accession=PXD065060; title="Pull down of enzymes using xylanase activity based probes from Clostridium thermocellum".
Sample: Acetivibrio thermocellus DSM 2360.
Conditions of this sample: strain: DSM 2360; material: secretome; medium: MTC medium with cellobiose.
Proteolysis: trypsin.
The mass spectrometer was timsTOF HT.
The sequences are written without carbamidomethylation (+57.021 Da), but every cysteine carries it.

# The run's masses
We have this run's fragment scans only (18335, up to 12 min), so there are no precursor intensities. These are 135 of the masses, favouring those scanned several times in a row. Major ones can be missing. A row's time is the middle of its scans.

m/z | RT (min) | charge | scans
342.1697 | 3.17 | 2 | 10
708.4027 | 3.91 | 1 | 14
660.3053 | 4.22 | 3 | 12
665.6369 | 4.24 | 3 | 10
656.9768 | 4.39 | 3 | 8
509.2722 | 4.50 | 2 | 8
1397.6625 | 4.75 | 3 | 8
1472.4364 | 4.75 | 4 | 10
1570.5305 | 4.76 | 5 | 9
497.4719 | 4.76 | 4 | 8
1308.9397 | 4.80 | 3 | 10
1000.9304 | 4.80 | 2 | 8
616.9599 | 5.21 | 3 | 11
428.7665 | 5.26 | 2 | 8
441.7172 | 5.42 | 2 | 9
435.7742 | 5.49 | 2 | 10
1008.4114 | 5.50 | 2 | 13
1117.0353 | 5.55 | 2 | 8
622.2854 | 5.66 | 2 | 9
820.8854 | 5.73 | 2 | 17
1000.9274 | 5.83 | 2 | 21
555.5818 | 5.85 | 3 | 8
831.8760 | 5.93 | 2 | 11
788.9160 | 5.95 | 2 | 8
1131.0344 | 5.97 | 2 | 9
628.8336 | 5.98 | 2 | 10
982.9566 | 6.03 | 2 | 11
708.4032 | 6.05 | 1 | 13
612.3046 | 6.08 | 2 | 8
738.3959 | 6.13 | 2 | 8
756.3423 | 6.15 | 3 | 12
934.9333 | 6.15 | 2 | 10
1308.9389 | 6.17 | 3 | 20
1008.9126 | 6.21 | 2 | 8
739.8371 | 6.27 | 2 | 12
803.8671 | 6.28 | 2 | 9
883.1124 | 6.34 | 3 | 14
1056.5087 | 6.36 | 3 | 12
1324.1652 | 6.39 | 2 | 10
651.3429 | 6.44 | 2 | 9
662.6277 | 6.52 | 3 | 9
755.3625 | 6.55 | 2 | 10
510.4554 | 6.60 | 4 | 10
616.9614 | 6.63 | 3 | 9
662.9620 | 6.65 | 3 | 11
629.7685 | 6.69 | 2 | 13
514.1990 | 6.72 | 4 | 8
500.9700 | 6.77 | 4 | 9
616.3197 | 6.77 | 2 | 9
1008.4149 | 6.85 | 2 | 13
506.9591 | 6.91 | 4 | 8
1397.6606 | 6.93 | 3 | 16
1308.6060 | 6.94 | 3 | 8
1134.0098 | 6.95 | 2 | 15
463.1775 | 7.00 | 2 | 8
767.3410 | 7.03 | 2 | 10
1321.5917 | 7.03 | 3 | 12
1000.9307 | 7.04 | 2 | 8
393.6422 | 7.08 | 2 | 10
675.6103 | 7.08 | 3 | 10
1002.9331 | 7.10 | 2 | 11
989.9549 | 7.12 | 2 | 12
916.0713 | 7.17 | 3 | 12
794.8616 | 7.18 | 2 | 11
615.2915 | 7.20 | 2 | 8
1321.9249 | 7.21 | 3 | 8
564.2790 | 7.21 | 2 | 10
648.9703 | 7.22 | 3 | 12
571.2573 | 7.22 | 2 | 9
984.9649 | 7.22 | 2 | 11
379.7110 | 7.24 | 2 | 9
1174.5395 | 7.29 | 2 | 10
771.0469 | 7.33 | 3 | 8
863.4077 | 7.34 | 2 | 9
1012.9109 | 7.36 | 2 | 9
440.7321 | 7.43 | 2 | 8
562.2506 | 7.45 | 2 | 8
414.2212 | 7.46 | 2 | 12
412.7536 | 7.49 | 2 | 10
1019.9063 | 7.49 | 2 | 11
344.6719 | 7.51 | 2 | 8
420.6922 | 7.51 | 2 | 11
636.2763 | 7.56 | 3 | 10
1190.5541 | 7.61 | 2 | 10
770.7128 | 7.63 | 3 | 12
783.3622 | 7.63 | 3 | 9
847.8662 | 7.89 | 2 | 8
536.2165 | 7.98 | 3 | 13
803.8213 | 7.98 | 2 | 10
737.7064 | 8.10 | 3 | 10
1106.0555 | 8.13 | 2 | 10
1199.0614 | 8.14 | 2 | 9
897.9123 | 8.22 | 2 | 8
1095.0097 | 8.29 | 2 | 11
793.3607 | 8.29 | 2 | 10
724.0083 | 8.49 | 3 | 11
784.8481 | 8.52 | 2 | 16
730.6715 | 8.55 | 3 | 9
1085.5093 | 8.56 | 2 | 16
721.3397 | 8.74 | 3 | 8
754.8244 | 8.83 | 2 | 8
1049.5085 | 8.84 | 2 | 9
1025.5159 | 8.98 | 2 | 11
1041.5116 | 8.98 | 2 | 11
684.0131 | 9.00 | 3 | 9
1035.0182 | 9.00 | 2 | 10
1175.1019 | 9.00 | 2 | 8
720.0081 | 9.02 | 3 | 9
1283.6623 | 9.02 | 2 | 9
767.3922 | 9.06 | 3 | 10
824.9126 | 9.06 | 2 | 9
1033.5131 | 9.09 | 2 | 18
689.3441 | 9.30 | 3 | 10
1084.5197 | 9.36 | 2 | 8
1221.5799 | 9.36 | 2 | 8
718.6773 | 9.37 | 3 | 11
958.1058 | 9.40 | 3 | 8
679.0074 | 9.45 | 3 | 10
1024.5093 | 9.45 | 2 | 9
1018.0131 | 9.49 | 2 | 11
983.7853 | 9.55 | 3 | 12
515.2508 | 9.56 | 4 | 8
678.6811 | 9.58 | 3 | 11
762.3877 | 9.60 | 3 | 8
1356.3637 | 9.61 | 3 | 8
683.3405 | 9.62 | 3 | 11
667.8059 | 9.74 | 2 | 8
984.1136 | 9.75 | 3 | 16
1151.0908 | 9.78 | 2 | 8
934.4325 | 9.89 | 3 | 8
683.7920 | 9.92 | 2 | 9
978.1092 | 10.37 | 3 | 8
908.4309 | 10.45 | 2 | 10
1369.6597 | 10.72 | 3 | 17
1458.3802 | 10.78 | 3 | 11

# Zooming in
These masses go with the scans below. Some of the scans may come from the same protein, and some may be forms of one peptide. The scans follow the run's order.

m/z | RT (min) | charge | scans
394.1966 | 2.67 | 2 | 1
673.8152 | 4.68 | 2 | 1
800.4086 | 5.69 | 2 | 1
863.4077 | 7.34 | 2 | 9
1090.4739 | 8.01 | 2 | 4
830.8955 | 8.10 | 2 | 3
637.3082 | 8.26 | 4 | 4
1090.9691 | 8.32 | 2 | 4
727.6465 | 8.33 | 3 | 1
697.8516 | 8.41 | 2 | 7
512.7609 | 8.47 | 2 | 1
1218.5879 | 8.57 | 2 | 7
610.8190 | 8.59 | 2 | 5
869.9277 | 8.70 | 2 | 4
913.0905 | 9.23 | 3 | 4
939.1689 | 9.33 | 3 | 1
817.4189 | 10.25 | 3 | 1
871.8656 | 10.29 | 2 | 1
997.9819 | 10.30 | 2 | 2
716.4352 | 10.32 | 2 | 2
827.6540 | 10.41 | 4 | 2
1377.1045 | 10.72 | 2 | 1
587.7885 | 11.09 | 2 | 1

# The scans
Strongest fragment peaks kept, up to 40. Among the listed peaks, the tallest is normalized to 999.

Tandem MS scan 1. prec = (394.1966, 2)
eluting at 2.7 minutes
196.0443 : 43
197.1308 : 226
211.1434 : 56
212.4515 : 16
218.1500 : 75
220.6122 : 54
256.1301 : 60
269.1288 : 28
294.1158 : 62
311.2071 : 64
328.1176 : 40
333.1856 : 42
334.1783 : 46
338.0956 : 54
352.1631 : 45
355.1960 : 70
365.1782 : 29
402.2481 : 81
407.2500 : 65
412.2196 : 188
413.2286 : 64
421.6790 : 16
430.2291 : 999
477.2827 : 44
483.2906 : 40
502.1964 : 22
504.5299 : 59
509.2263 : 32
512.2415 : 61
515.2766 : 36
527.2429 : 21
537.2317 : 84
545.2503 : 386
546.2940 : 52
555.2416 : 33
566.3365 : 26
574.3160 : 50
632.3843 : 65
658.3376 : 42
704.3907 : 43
Call: ELDPDAK
How sure: 95%
Assigned peaks: 218.15 y2 +AK | 430.23 y4 +PD | 545.25 y5 +D | 658.34 y6 +L | 412.22 y4-H2O | 527.24 y5-H2O

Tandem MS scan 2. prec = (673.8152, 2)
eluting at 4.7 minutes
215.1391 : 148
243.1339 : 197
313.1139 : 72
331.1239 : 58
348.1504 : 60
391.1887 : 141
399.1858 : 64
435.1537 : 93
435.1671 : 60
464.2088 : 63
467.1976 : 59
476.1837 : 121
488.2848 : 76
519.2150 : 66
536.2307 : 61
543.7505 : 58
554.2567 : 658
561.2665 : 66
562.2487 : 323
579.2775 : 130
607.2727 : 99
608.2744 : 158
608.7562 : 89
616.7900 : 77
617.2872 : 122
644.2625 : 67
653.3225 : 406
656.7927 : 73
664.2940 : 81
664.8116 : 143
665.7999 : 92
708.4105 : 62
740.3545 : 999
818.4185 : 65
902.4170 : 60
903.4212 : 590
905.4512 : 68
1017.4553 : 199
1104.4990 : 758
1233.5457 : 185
Call: IESNYSVYTDR
How sure: 99%
Assigned peaks: 391.19 y3 +TDR | 554.26 y4 +Y | 653.32 y5 +V | 740.35 y6 +S | 903.42 y7 +Y | 1017.46 y8 +N | 1104.50 y9 +S | 1233.55 y10 +E | 243.13 b2 +IE | 607.27 b5 +SNY | 543.75 y9-H2O++ | 608.27 y10-H2O++ | 608.76 y10-NH3++ | 215.14 a2 | 579.28 a5 | 664.81 p-H2O++ | 313.11 int(ESN-H2O) | 331.12 int(ESN)

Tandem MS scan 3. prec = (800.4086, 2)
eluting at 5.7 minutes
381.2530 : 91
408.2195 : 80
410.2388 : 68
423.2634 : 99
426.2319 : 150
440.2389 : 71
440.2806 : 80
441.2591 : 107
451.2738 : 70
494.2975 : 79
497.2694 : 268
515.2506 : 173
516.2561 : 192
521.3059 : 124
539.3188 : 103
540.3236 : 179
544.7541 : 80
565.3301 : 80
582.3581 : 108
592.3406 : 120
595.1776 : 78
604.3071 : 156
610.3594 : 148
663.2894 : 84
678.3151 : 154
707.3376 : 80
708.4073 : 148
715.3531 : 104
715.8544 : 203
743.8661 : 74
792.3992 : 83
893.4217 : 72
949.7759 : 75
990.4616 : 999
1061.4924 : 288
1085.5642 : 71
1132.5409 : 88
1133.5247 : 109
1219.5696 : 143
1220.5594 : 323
Call: IGPISAAPNTYPNER
How sure: 99%
Assigned peaks: 515.25 y4 | 678.32 y5 +Y | 893.42 y7 +NT | 990.46 y8 +P | 1061.49 y9 +A | 1132.54 y10 +A | 1219.57 y11 +S | 715.35 y13++ +PI | 743.87 y14++ +G | 381.25 b4 | 539.32 b6 +SA | 610.36 b7 +A | 1085.56 b11 | 521.31 b6-H2O | 592.34 b7-H2O | 582.36 a7

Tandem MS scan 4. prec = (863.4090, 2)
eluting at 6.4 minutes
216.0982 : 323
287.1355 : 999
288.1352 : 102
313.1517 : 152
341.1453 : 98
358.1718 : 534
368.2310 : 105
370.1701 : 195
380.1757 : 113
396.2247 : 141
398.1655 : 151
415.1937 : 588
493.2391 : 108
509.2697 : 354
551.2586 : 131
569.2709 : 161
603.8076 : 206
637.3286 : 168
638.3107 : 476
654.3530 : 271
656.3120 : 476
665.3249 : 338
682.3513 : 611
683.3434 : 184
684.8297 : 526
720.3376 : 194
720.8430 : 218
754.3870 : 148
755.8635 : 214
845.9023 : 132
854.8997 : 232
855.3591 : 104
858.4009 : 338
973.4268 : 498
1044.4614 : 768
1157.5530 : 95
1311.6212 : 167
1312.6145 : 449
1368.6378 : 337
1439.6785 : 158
Call: TNAAGPGIADGYENFTK
How sure: 99%
Assigned peaks: 509.27 y4 | 638.31 y5 +E | 858.40 y7 +GY | 973.43 y8 +D | 1044.46 y9 +A | 1157.55 y10 +I | 1311.62 y12 +PG | 656.31 y12++ | 1368.64 y13 +G | 684.83 y13++ | 1439.68 y14 +A | 720.34 y14++ | 755.86 y15++ +A | 216.10 b2 +TN | 287.14 b3 +A | 358.17 b4 +A | 415.19 b5 +G | 569.27 b7 +PG | 682.35 b8 +I | 341.15 b4-NH3 | 398.17 b5-NH3 | 551.26 b7-H2O | 665.32 b8-NH3 | 654.35 a8 | 854.90 p-NH3++ | 720.84 y14++ isotope

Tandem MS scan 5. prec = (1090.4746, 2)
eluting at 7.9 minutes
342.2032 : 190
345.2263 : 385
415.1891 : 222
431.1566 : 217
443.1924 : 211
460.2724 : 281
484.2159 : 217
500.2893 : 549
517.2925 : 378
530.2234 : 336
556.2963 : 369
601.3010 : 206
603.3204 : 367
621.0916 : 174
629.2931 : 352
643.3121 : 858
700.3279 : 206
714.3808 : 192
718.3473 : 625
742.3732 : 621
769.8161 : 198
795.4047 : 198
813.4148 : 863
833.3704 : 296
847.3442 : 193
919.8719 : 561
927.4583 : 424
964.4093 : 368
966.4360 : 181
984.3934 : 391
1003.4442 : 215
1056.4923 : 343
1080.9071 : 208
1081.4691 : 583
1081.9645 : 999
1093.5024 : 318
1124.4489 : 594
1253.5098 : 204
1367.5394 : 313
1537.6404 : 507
Call: IVEWDVANECMDDSGNGLR
How sure: 99%
Assigned peaks: 345.23 y3 +GLR | 603.32 y6 +SGN | 718.35 y7 +D | 833.37 y8 +D | 964.41 y9 +M | 1124.45 y10 +C | 1253.51 y11 +E | 1367.54 y12 +N | 1537.64 y14 +VA | 919.87 y16++ +WD | 984.39 y17++ +E | 342.20 b3 +IVE | 643.31 b5 +WD | 742.37 b6 +V | 813.41 b7 +A | 927.46 b8 +N | 1056.49 b9 +E | 700.33 y7-H2O | 795.40 b7-H2O | 714.38 a6 | 1081.47 p-H2O++ | 1081.96 p-NH3++ | 431.16 int(EWD) | 530.22 int(VEWD)

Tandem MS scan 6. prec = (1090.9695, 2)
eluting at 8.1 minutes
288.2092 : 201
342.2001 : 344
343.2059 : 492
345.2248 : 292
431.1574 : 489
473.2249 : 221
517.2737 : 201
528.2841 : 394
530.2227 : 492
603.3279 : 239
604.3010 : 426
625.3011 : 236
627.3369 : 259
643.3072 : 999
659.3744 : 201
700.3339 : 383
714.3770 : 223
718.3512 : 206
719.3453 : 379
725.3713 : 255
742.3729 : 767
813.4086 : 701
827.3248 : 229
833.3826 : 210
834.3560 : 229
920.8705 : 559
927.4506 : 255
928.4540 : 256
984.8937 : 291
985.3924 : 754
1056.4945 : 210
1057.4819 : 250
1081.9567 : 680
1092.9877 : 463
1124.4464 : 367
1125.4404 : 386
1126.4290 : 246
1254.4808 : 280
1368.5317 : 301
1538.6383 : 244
Against scan 5, this peptide measures about 0.99 Da heavier. Shared peaks include scan 5's b3, b5, b6, b7, b8, b9 and y3. Shifted by that mass: scan 5's y6 to 604.30, y7 to 719.35, y8 to 834.36, y10 to 1125.44, y11 to 1254.48.
Call: IVEWDVANECMDDSGN[+0.9840]GLR
How sure: 98%
Assigned peaks: 345.22 y3 +GLR | 517.27 y5 +GN[+0.9840] | 604.30 y6 +S | 719.35 y7 +D | 834.36 y8 +D | 1125.44 y10 +CM | 1254.48 y11 +E | 1368.53 y12 +N | 1538.64 y14 +VA | 827.32 y15++ +D | 984.89 y17++ +EW | 342.20 b3 +IVE | 528.28 b4 +W | 643.31 b5 +D | 742.37 b6 +V | 813.41 b7 +A | 927.45 b8 +N | 1056.49 b9 +E | 625.30 b5-H2O | 714.38 a6 | 1081.96 p-H2O++ | 431.16 int(EWD) | 530.22 int(VEWD) | 928.45 b8 isotope

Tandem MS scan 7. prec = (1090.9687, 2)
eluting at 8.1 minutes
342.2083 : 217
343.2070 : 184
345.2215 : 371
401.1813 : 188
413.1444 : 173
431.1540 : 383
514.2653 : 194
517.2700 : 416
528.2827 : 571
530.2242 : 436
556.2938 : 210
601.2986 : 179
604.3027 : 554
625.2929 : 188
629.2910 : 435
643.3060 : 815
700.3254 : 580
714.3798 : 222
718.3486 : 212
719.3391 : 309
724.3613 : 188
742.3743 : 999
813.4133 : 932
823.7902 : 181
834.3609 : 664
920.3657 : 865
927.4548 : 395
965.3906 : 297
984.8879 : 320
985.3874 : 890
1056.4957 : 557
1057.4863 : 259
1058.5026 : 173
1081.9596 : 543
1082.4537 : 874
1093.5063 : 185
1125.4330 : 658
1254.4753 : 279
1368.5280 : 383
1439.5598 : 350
The same precursor as scan 6 and at about the same time. The peaks in common include that scan's y5, y6, y7, y8, y10, y11, y12 and y17++.
Call: IVEWDVANECMDDSGN[+0.9840]GLR
How sure: 95%
Assigned peaks: 345.22 y3 +GLR | 517.27 y5 +GN[+0.9840] | 604.30 y6 +S | 719.34 y7 +D | 834.36 y8 +D | 965.39 y9 +M | 1125.43 y10 +C | 1254.48 y11 +E | 1368.53 y12 +N | 1439.56 y13 +A | 920.37 y16++ +WDV | 984.89 y17++ +E | 342.21 b3 +IVE | 528.28 b4 +W | 643.31 b5 +D | 742.37 b6 +V | 813.41 b7 +A | 927.45 b8 +N | 1056.50 b9 +E | 625.29 b5-H2O | 724.36 b6-H2O | 714.38 a6 | 1081.96 p-H2O++ | 1082.45 p-NH3++ | 401.18 int(WDV) | 413.14 int(EWD-H2O) | 431.15 int(EWD) | 530.22 int(VEWD)

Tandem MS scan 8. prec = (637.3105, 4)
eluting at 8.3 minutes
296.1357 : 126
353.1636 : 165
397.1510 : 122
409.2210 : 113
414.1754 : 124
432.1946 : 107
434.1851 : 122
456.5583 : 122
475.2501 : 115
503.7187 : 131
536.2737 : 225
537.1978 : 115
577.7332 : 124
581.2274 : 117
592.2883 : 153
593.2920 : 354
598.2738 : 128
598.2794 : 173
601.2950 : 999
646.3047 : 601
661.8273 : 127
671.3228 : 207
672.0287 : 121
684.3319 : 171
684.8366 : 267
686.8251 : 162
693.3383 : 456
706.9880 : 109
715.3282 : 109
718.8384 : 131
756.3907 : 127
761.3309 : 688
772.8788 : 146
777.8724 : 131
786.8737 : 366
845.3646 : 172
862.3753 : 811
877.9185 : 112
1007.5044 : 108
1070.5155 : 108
Call: GHTLIWHNQNPSWLTN[+0.9840]GNWNR
How sure: 90%
Assigned peaks: 646.30 y5 | 761.33 y6 +N[+0.9840] | 862.38 y7 +T | 296.14 b3 +GHT | 409.22 b4 +L | 601.30 b10++ | 693.34 b12++ +PS | 1070.52 b9-NH3 | 592.29 b10-H2O++ | 684.33 b12-H2O++ | 777.87 b13-NH3++ | 684.84 b12-H2O++ isotope

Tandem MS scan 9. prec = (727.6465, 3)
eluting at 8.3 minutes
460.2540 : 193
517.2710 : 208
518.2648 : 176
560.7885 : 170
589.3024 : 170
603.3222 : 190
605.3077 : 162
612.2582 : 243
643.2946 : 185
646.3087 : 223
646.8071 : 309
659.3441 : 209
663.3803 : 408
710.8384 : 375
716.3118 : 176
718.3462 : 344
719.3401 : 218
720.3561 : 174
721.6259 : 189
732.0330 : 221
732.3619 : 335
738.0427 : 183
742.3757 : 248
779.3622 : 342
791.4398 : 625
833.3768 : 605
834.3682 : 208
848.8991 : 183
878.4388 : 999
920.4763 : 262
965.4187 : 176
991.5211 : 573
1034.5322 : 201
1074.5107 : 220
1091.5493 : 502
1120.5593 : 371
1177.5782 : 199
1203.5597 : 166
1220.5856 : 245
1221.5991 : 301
The same neutral mass as scan 7, in a different charge state and at about the same time. The peaks in common include scan 7's b6, y5, y7 and y8.
Call: IVEWDVANECMDDSGN[+0.9840]GLR
How sure: 70%
Other candidates: another sequence or form 30%
Assigned peaks: 460.25 y4 | 517.27 y5 +G | 719.34 y7 +DS | 834.37 y8 +D | 965.42 y9 +M | 742.38 b6

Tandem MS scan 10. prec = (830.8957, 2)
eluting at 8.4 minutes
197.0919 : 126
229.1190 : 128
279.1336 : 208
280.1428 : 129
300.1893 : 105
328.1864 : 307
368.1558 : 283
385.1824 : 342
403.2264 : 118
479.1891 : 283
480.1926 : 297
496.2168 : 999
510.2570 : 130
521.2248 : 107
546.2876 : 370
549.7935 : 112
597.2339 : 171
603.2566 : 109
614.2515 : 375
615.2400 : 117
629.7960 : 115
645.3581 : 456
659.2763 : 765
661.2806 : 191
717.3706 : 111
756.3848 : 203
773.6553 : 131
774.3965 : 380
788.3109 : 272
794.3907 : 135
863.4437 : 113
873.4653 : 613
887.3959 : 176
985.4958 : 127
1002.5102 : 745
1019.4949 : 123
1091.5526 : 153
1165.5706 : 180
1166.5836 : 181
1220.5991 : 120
Call: unknown

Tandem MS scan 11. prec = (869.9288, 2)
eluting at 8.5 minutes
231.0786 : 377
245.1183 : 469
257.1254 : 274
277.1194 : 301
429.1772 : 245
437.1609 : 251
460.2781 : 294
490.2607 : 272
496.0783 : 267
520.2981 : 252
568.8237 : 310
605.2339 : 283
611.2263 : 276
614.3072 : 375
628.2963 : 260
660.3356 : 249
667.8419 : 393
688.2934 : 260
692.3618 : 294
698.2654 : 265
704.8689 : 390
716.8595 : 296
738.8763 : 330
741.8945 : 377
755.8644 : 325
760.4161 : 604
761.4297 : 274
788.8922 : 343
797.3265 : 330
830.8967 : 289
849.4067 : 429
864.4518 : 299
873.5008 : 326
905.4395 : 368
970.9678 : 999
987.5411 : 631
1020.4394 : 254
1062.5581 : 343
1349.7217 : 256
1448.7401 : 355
Call: SMGGGQSFNIGLTNLDK
How sure: 90%
Assigned peaks: 760.42 y7 | 873.50 y8 +I | 987.54 y9 +N | 605.23 b7

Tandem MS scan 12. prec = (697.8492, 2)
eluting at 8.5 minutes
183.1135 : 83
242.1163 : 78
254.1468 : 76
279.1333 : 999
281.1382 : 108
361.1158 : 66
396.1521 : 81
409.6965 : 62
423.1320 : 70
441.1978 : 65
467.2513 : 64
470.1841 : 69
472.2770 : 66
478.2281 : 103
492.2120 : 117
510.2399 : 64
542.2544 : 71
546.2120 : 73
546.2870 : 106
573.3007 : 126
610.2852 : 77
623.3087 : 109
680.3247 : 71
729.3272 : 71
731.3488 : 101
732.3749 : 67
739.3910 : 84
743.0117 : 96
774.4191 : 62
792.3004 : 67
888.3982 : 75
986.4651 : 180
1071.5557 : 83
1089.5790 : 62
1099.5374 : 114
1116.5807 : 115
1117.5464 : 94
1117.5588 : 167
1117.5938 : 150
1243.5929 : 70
Call: unassigned

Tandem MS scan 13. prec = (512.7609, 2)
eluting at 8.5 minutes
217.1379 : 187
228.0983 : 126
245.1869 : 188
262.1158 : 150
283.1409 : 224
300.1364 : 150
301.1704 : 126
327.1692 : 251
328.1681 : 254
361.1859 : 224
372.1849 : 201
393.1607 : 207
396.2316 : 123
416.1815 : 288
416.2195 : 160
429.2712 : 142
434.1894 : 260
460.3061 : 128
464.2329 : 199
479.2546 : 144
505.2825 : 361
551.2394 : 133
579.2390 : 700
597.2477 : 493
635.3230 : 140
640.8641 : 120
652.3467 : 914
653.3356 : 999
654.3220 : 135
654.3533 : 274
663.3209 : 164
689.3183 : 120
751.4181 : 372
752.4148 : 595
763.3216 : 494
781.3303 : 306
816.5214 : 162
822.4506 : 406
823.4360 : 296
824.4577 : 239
Call: no peptide assigned

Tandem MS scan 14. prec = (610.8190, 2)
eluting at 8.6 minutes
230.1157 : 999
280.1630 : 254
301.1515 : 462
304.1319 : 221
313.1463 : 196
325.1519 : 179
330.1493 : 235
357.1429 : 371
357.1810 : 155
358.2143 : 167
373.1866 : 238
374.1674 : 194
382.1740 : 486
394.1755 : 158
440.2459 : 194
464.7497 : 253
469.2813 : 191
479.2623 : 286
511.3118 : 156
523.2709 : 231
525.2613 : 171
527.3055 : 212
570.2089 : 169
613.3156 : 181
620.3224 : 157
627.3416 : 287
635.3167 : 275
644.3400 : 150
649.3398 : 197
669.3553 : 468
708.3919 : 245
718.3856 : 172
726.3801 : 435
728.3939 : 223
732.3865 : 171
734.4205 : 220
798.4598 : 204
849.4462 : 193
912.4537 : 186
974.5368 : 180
Call: FAYIGPISAAPN
How sure: 99%
Assigned peaks: 230.12 y2 +PN | 301.15 y3 +A | 669.36 y7 | 726.38 y8 +G | 382.17 b3 +FAY | 649.34 b6 +IGP | 849.45 b8 +IS

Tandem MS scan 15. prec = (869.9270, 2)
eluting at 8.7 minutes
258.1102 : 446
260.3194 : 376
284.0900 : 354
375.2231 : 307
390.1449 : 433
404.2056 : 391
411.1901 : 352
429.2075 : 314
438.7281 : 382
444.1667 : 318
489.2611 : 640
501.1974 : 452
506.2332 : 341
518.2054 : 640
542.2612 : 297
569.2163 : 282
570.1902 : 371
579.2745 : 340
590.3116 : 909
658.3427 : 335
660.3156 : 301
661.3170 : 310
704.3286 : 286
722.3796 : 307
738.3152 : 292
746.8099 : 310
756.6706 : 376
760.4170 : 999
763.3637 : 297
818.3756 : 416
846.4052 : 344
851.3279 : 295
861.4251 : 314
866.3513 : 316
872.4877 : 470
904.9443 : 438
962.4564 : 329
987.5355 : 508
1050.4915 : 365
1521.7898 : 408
Call: SMGGGQSFNIGLTNLDK
How sure: 99%
Assigned peaks: 375.22 y3 +LDK | 489.26 y4 +N | 590.31 y5 +T | 760.42 y7 +GL | 987.54 y9 +NI | 390.14 b5 | 518.21 b6 +Q | 866.35 b9 +SFN | 861.43 p-NH3++

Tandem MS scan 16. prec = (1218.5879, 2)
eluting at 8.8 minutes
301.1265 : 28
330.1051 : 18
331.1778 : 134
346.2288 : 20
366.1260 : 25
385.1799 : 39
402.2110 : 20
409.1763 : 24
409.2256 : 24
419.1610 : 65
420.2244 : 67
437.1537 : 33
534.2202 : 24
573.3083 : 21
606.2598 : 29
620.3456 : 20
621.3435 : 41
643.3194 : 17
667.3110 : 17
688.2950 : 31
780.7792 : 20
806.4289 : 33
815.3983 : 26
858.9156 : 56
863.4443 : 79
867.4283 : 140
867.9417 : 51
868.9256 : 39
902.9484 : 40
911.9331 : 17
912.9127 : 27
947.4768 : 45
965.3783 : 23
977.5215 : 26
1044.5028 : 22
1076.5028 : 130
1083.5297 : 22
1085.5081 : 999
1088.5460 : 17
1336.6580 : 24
Call: unassigned

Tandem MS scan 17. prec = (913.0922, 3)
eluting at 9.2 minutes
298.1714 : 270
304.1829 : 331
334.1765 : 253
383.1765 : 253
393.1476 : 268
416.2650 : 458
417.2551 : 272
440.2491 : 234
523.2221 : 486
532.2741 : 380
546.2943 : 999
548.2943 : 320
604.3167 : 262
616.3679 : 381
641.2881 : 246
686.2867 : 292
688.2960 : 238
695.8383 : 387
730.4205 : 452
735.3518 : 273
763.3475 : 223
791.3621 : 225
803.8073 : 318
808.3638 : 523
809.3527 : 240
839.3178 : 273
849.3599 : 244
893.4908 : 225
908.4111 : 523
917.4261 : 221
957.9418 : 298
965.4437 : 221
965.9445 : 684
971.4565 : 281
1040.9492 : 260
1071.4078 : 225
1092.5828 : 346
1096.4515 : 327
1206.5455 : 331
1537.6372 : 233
Call: IGTCVNYPFYN[+0.9840]NSDPTYNSILQR
How sure: 40%
Other candidates: IGTCVNYPFYNN[+0.9840]SDPTYNSILQR 40%; another sequence or form 20%
Assigned peaks, assuming the first: 416.27 y3 +LQR | 616.37 y5 +SI | 730.42 y6 +N | 893.49 y7 +Y | 546.29 y9++ +PT | 965.44 y16++ | 808.36 b7 | 695.84 y12-NH3++ | 908.41 y15-NH3++

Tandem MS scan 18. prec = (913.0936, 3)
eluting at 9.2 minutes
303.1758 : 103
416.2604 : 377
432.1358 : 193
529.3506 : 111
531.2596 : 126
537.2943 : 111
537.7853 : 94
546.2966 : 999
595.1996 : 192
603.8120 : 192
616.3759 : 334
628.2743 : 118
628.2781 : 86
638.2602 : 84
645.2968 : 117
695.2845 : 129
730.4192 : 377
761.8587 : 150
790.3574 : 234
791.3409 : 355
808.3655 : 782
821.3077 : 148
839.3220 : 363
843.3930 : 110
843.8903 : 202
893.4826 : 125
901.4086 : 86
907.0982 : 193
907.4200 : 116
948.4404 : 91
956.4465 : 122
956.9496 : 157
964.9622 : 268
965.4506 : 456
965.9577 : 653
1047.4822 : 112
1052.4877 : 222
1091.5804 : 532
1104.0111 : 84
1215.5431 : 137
Call: IGTCVNYPFYNN[+0.9840]SDPTYNSILQR
How sure: 60%
Other candidates: IGTCVNYPFYN[+0.9840]NSDPTYNSILQR 35%
Assigned peaks, assuming the first: 303.18 y2 +QR | 416.26 y3 +L | 529.35 y4 +I | 616.38 y5 +S | 730.42 y6 +N | 893.48 y7 +Y | 1091.58 y9 +PT | 546.30 y9++ | 603.81 y10++ +D | 761.86 y13++ +NN[+0.9840]S | 843.39 y14++ +Y | 965.45 y16++ +PF | 1104.01 y18++ +NY | 531.26 b5 | 645.30 b6 +N | 808.37 b7 +Y | 1052.49 b9 +PF | 1215.54 b10 +Y | 537.29 y9-H2O++ | 537.79 y9-NH3++ | 956.45 y16-H2O++ | 956.95 y16-NH3++ | 628.27 b6-NH3 | 790.36 b7-H2O | 791.34 b7-NH3 | 907.10 p-H2O+++ | 907.42 p-NH3+++ | 432.14 int(NN[+0.9840]SD) | 843.89 y14++ isotope | 965.96 y16++ isotope

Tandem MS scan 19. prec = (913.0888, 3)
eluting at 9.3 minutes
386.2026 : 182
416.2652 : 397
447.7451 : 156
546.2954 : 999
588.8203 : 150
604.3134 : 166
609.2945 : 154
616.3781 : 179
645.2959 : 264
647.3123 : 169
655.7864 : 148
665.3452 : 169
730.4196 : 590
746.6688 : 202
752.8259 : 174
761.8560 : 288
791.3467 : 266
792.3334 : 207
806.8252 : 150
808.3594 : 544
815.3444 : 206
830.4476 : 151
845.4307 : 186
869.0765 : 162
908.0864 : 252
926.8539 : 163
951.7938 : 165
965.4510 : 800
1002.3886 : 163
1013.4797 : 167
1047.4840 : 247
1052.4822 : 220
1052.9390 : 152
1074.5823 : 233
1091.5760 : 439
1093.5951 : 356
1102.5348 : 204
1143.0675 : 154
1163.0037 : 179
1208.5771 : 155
Call: IGTCVNYPFYNN[+0.9840]SDPTYNSILQR
How sure: 50%
Other candidates: IGTCVNYPFYN[+0.9840]NSDPTYNSILQR 40%
Assigned peaks, assuming the first: 416.27 y3 +LQR | 616.38 y5 +SI | 730.42 y6 +N | 1091.58 y9 +PTY | 546.30 y9++ | 761.86 y13++ | 965.45 y16++ +PFY | 645.30 b6 | 808.36 b7 +Y | 1052.48 b9 +PF | 791.35 b7-NH3

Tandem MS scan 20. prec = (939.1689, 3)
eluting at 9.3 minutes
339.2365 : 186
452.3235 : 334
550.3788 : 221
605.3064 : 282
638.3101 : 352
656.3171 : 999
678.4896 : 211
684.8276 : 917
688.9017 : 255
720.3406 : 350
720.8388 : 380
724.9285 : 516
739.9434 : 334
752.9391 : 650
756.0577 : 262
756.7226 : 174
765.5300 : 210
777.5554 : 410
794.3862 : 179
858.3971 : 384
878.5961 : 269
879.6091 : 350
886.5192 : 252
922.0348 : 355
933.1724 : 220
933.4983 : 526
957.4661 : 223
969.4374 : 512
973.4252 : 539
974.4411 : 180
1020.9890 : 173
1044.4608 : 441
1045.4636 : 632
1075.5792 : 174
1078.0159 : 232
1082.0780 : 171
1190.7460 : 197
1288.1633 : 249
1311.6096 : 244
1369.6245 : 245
Relative to scan 4, this peptide measures about 1089.68 Da heavier. Shared peaks include that scan's y5, y7, y8, y9, y12, y12++, y13++ and y14++.
Call: IKPLIIVTPNTN[+0.9840]AAGPGIADGYENFTK
How sure: 85%
Other candidates: IKPLIIVTPN[+0.9840]TNAAGPGIADGYENFTK 10%
Assigned peaks, assuming the first: 638.31 y5 | 858.40 y7 +GY | 973.43 y8 +D | 1044.46 y9 +A | 1311.61 y12 +PGI | 656.32 y12++ | 684.83 y13++ +G | 720.34 y14++ +A | 969.44 y19++ | 339.24 b3 +IKP | 452.32 b4 +L | 678.49 b6 +II | 777.56 b7 +V | 878.60 b8 +T | 1190.75 b11 +PNT | 688.90 b13++ +N[+0.9840]A | 752.94 b15++ +AG | 886.52 b18++ +PGI | 922.03 b19++ +A | 933.17 p-H2O+++ | 933.50 p-NH3+++ | 720.84 y14++ isotope

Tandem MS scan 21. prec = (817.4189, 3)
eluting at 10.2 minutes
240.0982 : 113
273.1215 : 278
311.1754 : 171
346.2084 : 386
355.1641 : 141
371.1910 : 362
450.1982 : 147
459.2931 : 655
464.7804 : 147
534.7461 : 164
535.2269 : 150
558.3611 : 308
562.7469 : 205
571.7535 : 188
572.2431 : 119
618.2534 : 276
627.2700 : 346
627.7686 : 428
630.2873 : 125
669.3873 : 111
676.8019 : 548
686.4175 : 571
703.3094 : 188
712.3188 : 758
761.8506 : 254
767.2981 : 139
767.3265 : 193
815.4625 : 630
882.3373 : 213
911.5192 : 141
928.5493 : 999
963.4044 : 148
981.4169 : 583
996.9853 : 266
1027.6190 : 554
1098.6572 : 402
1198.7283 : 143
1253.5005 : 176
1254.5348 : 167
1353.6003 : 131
Call: YTGQTDTDVSGQVAVLEQVIAQK
How sure: 99%
Assigned peaks: 346.21 y3 +AQK | 459.29 y4 +I | 558.36 y5 +V | 686.42 y6 +Q | 815.46 y7 +E | 928.55 y8 +L | 464.78 y8++ | 1027.62 y9 +V | 1098.66 y10 +A | 450.20 b4 | 767.33 b7 +TDT | 882.34 b8 +D | 981.42 b9 +V | 669.39 y6-NH3 | 911.52 y8-NH3 | 963.40 b9-H2O | 273.12 int(SGQ) | 371.19 int(LEQ)

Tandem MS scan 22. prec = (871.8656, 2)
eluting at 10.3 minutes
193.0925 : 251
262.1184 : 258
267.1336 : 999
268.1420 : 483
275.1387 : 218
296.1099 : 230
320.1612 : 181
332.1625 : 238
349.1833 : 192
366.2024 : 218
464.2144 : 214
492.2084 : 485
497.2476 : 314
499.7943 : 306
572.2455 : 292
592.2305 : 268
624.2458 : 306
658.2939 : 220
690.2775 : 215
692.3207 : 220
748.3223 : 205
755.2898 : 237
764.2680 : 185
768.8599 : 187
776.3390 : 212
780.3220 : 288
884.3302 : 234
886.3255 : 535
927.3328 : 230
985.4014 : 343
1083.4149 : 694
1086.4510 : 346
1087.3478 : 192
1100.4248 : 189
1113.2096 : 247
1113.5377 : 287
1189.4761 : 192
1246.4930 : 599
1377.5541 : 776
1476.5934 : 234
Call: GYVGDPSDEYYMVTF
How sure: 90%
Assigned peaks: 267.13 y2 +TF | 366.20 y3 +V | 497.25 y4 +M | 320.16 b3 +GYV | 492.21 b5 +GD | 1083.41 b10 | 1246.49 b11 +Y | 1476.59 b13 +MV | 658.29 b7-H2O | 464.21 a5 | 332.16 int(MVT) | 755.29 int(PSDEYY)

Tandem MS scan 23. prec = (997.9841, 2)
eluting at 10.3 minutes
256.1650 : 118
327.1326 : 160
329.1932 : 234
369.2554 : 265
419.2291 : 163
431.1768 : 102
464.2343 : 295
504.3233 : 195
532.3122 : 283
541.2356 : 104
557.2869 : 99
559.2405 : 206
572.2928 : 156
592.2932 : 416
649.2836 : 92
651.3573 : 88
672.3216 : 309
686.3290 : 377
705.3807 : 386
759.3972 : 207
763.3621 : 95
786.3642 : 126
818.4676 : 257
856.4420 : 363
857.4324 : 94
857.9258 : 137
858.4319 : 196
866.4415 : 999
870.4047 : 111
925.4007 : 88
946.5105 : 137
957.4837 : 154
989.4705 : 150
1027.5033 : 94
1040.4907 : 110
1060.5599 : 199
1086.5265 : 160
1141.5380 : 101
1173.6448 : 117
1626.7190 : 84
Call: AALIYDDFETGLNGWGPR
How sure: 99%
Assigned peaks: 329.19 y3 +GPR | 572.29 y5 +GW | 686.33 y6 +N | 856.44 y8 +GL | 957.48 y9 +T | 1086.53 y10 +E | 1626.72 y14 | 870.40 y15++ +I | 256.17 b3 +AAL | 532.31 b5 +IY | 989.47 p-NH3++

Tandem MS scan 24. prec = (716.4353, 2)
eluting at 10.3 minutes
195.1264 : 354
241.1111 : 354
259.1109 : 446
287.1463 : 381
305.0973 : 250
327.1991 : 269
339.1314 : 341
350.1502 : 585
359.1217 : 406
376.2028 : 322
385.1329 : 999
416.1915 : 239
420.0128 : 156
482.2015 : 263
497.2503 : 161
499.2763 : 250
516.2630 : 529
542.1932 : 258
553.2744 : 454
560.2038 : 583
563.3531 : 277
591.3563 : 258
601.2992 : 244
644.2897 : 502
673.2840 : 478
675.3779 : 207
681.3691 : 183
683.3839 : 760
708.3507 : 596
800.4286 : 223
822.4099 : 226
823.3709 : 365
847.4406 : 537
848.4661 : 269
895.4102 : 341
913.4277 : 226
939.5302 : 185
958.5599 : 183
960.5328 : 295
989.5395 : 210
Call: no reliable match

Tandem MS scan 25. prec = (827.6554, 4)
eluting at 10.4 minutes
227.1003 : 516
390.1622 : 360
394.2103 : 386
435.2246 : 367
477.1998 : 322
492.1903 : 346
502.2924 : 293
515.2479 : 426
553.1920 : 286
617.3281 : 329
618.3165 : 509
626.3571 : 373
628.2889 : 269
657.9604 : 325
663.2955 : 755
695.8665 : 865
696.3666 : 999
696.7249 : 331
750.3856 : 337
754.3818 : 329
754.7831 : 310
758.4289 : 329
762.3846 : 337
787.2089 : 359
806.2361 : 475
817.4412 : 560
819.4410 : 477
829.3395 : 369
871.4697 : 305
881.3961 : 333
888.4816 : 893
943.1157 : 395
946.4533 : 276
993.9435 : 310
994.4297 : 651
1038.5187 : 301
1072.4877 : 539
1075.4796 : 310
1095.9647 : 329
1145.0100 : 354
Call: GVPIDGVGFQCHFINGMSPEYLASIDQNIK at M+1
How sure: 40%
Other candidates: GVPIDGVGFQCHFIN[+0.9840]GMSPEYLASIDQNIK 20%; another sequence or form 40%
Assigned peaks, assuming the first: 617.33 y5 | 817.44 y7 +SI | 888.48 y8 +A | 695.87 y12++ | 1145.01 b21-NH3++ | 696.37 y12++ isotope

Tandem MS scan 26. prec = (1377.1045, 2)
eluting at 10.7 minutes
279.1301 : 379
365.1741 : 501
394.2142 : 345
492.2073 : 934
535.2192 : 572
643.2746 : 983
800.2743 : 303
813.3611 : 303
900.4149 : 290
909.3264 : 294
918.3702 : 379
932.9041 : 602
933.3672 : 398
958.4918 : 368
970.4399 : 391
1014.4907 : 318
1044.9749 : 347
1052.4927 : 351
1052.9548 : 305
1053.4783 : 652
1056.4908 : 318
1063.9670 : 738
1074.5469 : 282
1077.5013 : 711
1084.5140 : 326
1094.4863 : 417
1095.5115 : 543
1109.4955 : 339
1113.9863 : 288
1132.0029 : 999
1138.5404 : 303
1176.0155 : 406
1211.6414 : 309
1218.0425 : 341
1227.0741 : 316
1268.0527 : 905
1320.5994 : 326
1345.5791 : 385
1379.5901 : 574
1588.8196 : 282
Call: unknown

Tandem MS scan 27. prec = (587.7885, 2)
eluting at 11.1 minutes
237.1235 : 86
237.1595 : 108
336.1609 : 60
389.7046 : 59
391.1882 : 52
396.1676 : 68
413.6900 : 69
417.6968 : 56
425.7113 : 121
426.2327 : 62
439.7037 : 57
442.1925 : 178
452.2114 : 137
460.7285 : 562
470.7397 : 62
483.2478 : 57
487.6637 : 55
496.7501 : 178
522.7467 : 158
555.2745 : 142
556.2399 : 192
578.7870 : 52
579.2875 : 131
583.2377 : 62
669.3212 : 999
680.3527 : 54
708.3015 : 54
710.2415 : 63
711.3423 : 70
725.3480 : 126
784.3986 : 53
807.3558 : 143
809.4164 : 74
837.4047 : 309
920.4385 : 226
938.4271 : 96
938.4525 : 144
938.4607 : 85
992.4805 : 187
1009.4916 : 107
Call: IPQSENPATAF
How sure: 99%
Assigned peaks: 237.12 y2 +AF | 426.23 b4 | 555.27 b5 +E | 669.32 b6 +N | 837.40 b8 +PA | 938.46 b9 +T | 1009.49 b10 +A | 920.44 b9-H2O | 992.48 b10-NH3 | 809.42 a8 | 578.79 p-H2O++ | 579.29 p-NH3++ | 442.19 int(PQSE)

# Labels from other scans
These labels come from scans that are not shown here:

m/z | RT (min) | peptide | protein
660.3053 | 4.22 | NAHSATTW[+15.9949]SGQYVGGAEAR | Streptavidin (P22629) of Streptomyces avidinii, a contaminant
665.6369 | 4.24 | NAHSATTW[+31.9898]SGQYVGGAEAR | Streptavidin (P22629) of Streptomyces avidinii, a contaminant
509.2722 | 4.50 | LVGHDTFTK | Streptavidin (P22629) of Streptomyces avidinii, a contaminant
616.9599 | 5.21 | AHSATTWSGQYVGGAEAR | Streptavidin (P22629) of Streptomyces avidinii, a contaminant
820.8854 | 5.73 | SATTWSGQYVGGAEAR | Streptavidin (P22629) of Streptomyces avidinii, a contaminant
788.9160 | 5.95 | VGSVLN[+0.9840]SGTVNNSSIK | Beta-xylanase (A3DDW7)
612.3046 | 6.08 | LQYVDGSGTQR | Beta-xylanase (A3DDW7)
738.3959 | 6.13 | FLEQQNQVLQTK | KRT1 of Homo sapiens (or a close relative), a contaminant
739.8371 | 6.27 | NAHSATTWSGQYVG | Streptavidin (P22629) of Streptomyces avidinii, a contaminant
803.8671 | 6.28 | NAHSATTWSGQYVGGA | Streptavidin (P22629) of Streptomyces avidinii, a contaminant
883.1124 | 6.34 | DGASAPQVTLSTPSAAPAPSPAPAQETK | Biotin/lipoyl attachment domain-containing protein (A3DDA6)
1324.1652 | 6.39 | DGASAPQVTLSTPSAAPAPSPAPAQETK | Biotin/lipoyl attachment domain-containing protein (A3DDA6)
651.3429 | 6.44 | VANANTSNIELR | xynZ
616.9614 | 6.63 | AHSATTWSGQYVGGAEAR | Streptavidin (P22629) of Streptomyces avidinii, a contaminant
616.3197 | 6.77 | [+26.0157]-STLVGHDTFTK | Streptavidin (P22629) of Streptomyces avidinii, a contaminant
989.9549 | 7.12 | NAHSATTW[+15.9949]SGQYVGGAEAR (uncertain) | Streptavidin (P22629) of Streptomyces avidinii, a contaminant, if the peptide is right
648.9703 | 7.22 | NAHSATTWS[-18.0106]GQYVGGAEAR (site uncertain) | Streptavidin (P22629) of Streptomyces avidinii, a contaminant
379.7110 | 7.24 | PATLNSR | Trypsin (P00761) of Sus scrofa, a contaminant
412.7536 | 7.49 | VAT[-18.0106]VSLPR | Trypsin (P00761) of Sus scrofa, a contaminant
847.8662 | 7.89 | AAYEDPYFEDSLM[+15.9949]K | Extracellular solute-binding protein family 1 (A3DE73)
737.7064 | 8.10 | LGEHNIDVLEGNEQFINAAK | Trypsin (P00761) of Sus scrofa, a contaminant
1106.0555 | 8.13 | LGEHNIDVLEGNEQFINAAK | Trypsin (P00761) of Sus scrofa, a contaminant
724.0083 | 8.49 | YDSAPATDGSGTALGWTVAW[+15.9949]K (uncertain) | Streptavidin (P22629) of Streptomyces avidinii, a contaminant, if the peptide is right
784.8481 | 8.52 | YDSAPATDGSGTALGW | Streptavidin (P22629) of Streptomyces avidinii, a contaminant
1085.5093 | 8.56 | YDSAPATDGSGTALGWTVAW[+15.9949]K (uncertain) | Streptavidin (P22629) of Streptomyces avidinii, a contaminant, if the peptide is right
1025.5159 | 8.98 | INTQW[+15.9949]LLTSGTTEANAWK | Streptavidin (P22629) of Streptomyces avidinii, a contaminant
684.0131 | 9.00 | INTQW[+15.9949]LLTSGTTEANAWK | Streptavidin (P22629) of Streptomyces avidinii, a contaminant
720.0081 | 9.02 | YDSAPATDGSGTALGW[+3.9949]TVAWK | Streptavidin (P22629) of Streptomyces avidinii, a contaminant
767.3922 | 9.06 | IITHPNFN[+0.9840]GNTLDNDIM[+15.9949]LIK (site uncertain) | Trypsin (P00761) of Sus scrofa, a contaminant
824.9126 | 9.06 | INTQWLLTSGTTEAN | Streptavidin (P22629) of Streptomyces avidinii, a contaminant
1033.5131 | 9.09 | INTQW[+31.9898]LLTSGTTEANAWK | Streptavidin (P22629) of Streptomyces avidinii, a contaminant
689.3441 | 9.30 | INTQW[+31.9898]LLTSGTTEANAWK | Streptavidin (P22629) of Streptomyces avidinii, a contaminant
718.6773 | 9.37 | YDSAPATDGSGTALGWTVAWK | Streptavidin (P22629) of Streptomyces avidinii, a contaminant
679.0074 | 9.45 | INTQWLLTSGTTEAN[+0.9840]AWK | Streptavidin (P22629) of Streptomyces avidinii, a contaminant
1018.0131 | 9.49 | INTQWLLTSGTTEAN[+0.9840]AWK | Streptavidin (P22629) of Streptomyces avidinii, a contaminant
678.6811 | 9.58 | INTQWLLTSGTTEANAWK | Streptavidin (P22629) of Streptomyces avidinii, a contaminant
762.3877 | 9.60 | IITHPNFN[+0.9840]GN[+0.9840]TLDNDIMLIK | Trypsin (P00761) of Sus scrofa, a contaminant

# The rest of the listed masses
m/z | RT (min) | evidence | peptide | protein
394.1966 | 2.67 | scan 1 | ELDPDAK | Beta-xylanase (A3DIL1)
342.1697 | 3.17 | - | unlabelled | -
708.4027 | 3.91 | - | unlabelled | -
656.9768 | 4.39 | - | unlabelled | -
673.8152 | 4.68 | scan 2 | IESNYSVYTDR | xynZ
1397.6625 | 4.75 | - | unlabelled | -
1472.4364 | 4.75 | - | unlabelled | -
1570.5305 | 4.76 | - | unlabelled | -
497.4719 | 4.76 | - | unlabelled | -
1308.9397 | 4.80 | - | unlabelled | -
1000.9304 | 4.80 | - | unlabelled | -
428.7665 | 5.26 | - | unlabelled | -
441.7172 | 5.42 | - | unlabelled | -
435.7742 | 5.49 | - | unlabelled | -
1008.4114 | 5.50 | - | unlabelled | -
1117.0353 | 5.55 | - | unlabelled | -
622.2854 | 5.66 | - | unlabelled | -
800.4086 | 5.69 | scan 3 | IGPISAAPNTYPNER | xynZ
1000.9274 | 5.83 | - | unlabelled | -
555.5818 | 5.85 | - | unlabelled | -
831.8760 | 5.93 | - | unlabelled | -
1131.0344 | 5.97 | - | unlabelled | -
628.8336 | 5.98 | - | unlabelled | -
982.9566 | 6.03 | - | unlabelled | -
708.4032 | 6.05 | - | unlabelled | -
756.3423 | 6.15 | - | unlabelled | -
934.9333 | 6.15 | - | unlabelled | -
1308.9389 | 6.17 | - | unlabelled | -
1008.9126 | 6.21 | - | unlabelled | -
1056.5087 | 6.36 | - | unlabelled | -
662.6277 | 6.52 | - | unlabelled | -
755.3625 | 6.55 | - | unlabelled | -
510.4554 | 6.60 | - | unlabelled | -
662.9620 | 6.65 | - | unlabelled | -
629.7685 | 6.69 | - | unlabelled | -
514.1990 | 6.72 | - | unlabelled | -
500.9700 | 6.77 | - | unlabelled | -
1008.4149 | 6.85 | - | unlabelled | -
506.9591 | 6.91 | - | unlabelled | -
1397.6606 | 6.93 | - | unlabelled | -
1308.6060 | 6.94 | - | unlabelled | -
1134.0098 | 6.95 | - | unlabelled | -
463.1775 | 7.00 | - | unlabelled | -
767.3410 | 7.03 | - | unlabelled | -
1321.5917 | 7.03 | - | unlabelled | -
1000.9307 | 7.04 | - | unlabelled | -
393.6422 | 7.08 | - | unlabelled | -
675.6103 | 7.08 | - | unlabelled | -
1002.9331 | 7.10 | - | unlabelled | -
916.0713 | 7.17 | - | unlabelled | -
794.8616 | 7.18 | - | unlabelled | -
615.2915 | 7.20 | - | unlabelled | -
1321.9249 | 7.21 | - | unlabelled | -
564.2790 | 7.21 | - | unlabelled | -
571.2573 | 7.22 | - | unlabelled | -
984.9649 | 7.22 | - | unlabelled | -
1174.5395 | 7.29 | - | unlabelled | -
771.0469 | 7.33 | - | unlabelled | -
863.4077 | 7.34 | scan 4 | TNAAGPGIADGYENFTK | xynZ
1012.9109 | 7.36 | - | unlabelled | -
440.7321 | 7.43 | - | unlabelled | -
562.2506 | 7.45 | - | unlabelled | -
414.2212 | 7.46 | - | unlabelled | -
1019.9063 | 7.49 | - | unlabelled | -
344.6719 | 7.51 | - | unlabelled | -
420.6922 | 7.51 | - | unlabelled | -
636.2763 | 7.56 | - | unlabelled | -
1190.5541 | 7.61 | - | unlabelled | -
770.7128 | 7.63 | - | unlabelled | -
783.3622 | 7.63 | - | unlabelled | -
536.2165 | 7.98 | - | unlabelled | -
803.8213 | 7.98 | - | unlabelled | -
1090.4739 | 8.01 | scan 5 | IVEWDVANECMDDSGNGLR | xynZ
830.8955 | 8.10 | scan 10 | unlabelled | -
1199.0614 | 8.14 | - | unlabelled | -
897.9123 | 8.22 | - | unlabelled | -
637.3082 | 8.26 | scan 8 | GHTLIWHNQNPSWLTN[+0.9840]GNWNR | xynZ
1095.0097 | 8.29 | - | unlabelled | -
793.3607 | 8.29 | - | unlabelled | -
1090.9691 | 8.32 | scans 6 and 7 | IVEWDVANECMDDSGN[+0.9840]GLR | xynZ
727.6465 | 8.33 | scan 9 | IVEWDVANECMDDSGN[+0.9840]GLR (uncertain) | xynZ, if the peptide is right
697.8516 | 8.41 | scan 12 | unlabelled | -
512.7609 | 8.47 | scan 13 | unlabelled | -
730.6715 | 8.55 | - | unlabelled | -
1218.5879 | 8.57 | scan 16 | unlabelled | -
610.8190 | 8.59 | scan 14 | FAYIGPISAAPN | xynZ
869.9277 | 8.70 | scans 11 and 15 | SMGGGQSFNIGLTNLDK | xynZ
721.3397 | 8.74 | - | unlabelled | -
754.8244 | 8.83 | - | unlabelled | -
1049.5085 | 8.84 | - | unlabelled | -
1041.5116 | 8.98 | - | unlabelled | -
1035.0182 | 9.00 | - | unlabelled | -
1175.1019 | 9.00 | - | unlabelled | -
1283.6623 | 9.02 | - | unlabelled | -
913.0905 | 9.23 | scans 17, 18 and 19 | IGTCVNYPFYNN[+0.9840]SDPTYNSILQR (site uncertain) | xynZ
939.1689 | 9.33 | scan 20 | IKPLIIVTPNTN[+0.9840]AAGPGIADGYENFTK (site uncertain) | xynZ
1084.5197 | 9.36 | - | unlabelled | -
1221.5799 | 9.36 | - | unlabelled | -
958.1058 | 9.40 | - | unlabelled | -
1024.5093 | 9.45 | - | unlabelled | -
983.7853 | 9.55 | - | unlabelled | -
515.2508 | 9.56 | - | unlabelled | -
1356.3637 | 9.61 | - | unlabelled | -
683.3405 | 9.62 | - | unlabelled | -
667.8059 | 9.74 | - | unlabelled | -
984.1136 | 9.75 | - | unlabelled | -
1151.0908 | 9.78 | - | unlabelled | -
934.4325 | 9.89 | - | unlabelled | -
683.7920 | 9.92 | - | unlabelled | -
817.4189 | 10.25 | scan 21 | YTGQTDTDVSGQVAVLEQVIAQK | Periplasmic binding protein/LacI transcriptional regulator (A3DCF2)
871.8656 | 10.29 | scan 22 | GYVGDPSDEYYMVTF | Periplasmic binding protein/LacI transcriptional regulator (A3DCF2)
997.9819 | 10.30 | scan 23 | AALIYDDFETGLNGWGPR | Beta-xylanase (A3DGI0)
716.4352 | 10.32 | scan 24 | unlabelled | -
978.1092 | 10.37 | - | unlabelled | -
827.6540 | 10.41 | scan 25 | GVPIDGVGFQCHFINGMSPEYLASIDQNIK at M+1 (only a guess) | xynZ, if the peptide is right
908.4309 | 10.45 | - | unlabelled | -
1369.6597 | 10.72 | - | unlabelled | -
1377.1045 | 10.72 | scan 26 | unlabelled | -
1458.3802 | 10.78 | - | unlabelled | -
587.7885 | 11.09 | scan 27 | IPQSENPATAF | xynZ

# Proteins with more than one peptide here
- Scans 2, 3, 4, 5, 6, 7, 8, 11, 14, 15, 17, 18, 19, 20 and 27: 10 peptides of Endo-1,4-beta-xylanase Z (xynZ, P10478). These scans cover residues 117-143, 153-163, 172-206, 529-551, 595-615, 637-655 and 759-769 of its 837 residues. Scans 9 and 25 may belong here too.
- Scans 21 and 22: 2 peptides of Periplasmic binding protein/LacI transcriptional regulator (Cthe_0393, A3DCF2). These scans cover residues 33-47 and 74-96 of its 321 residues.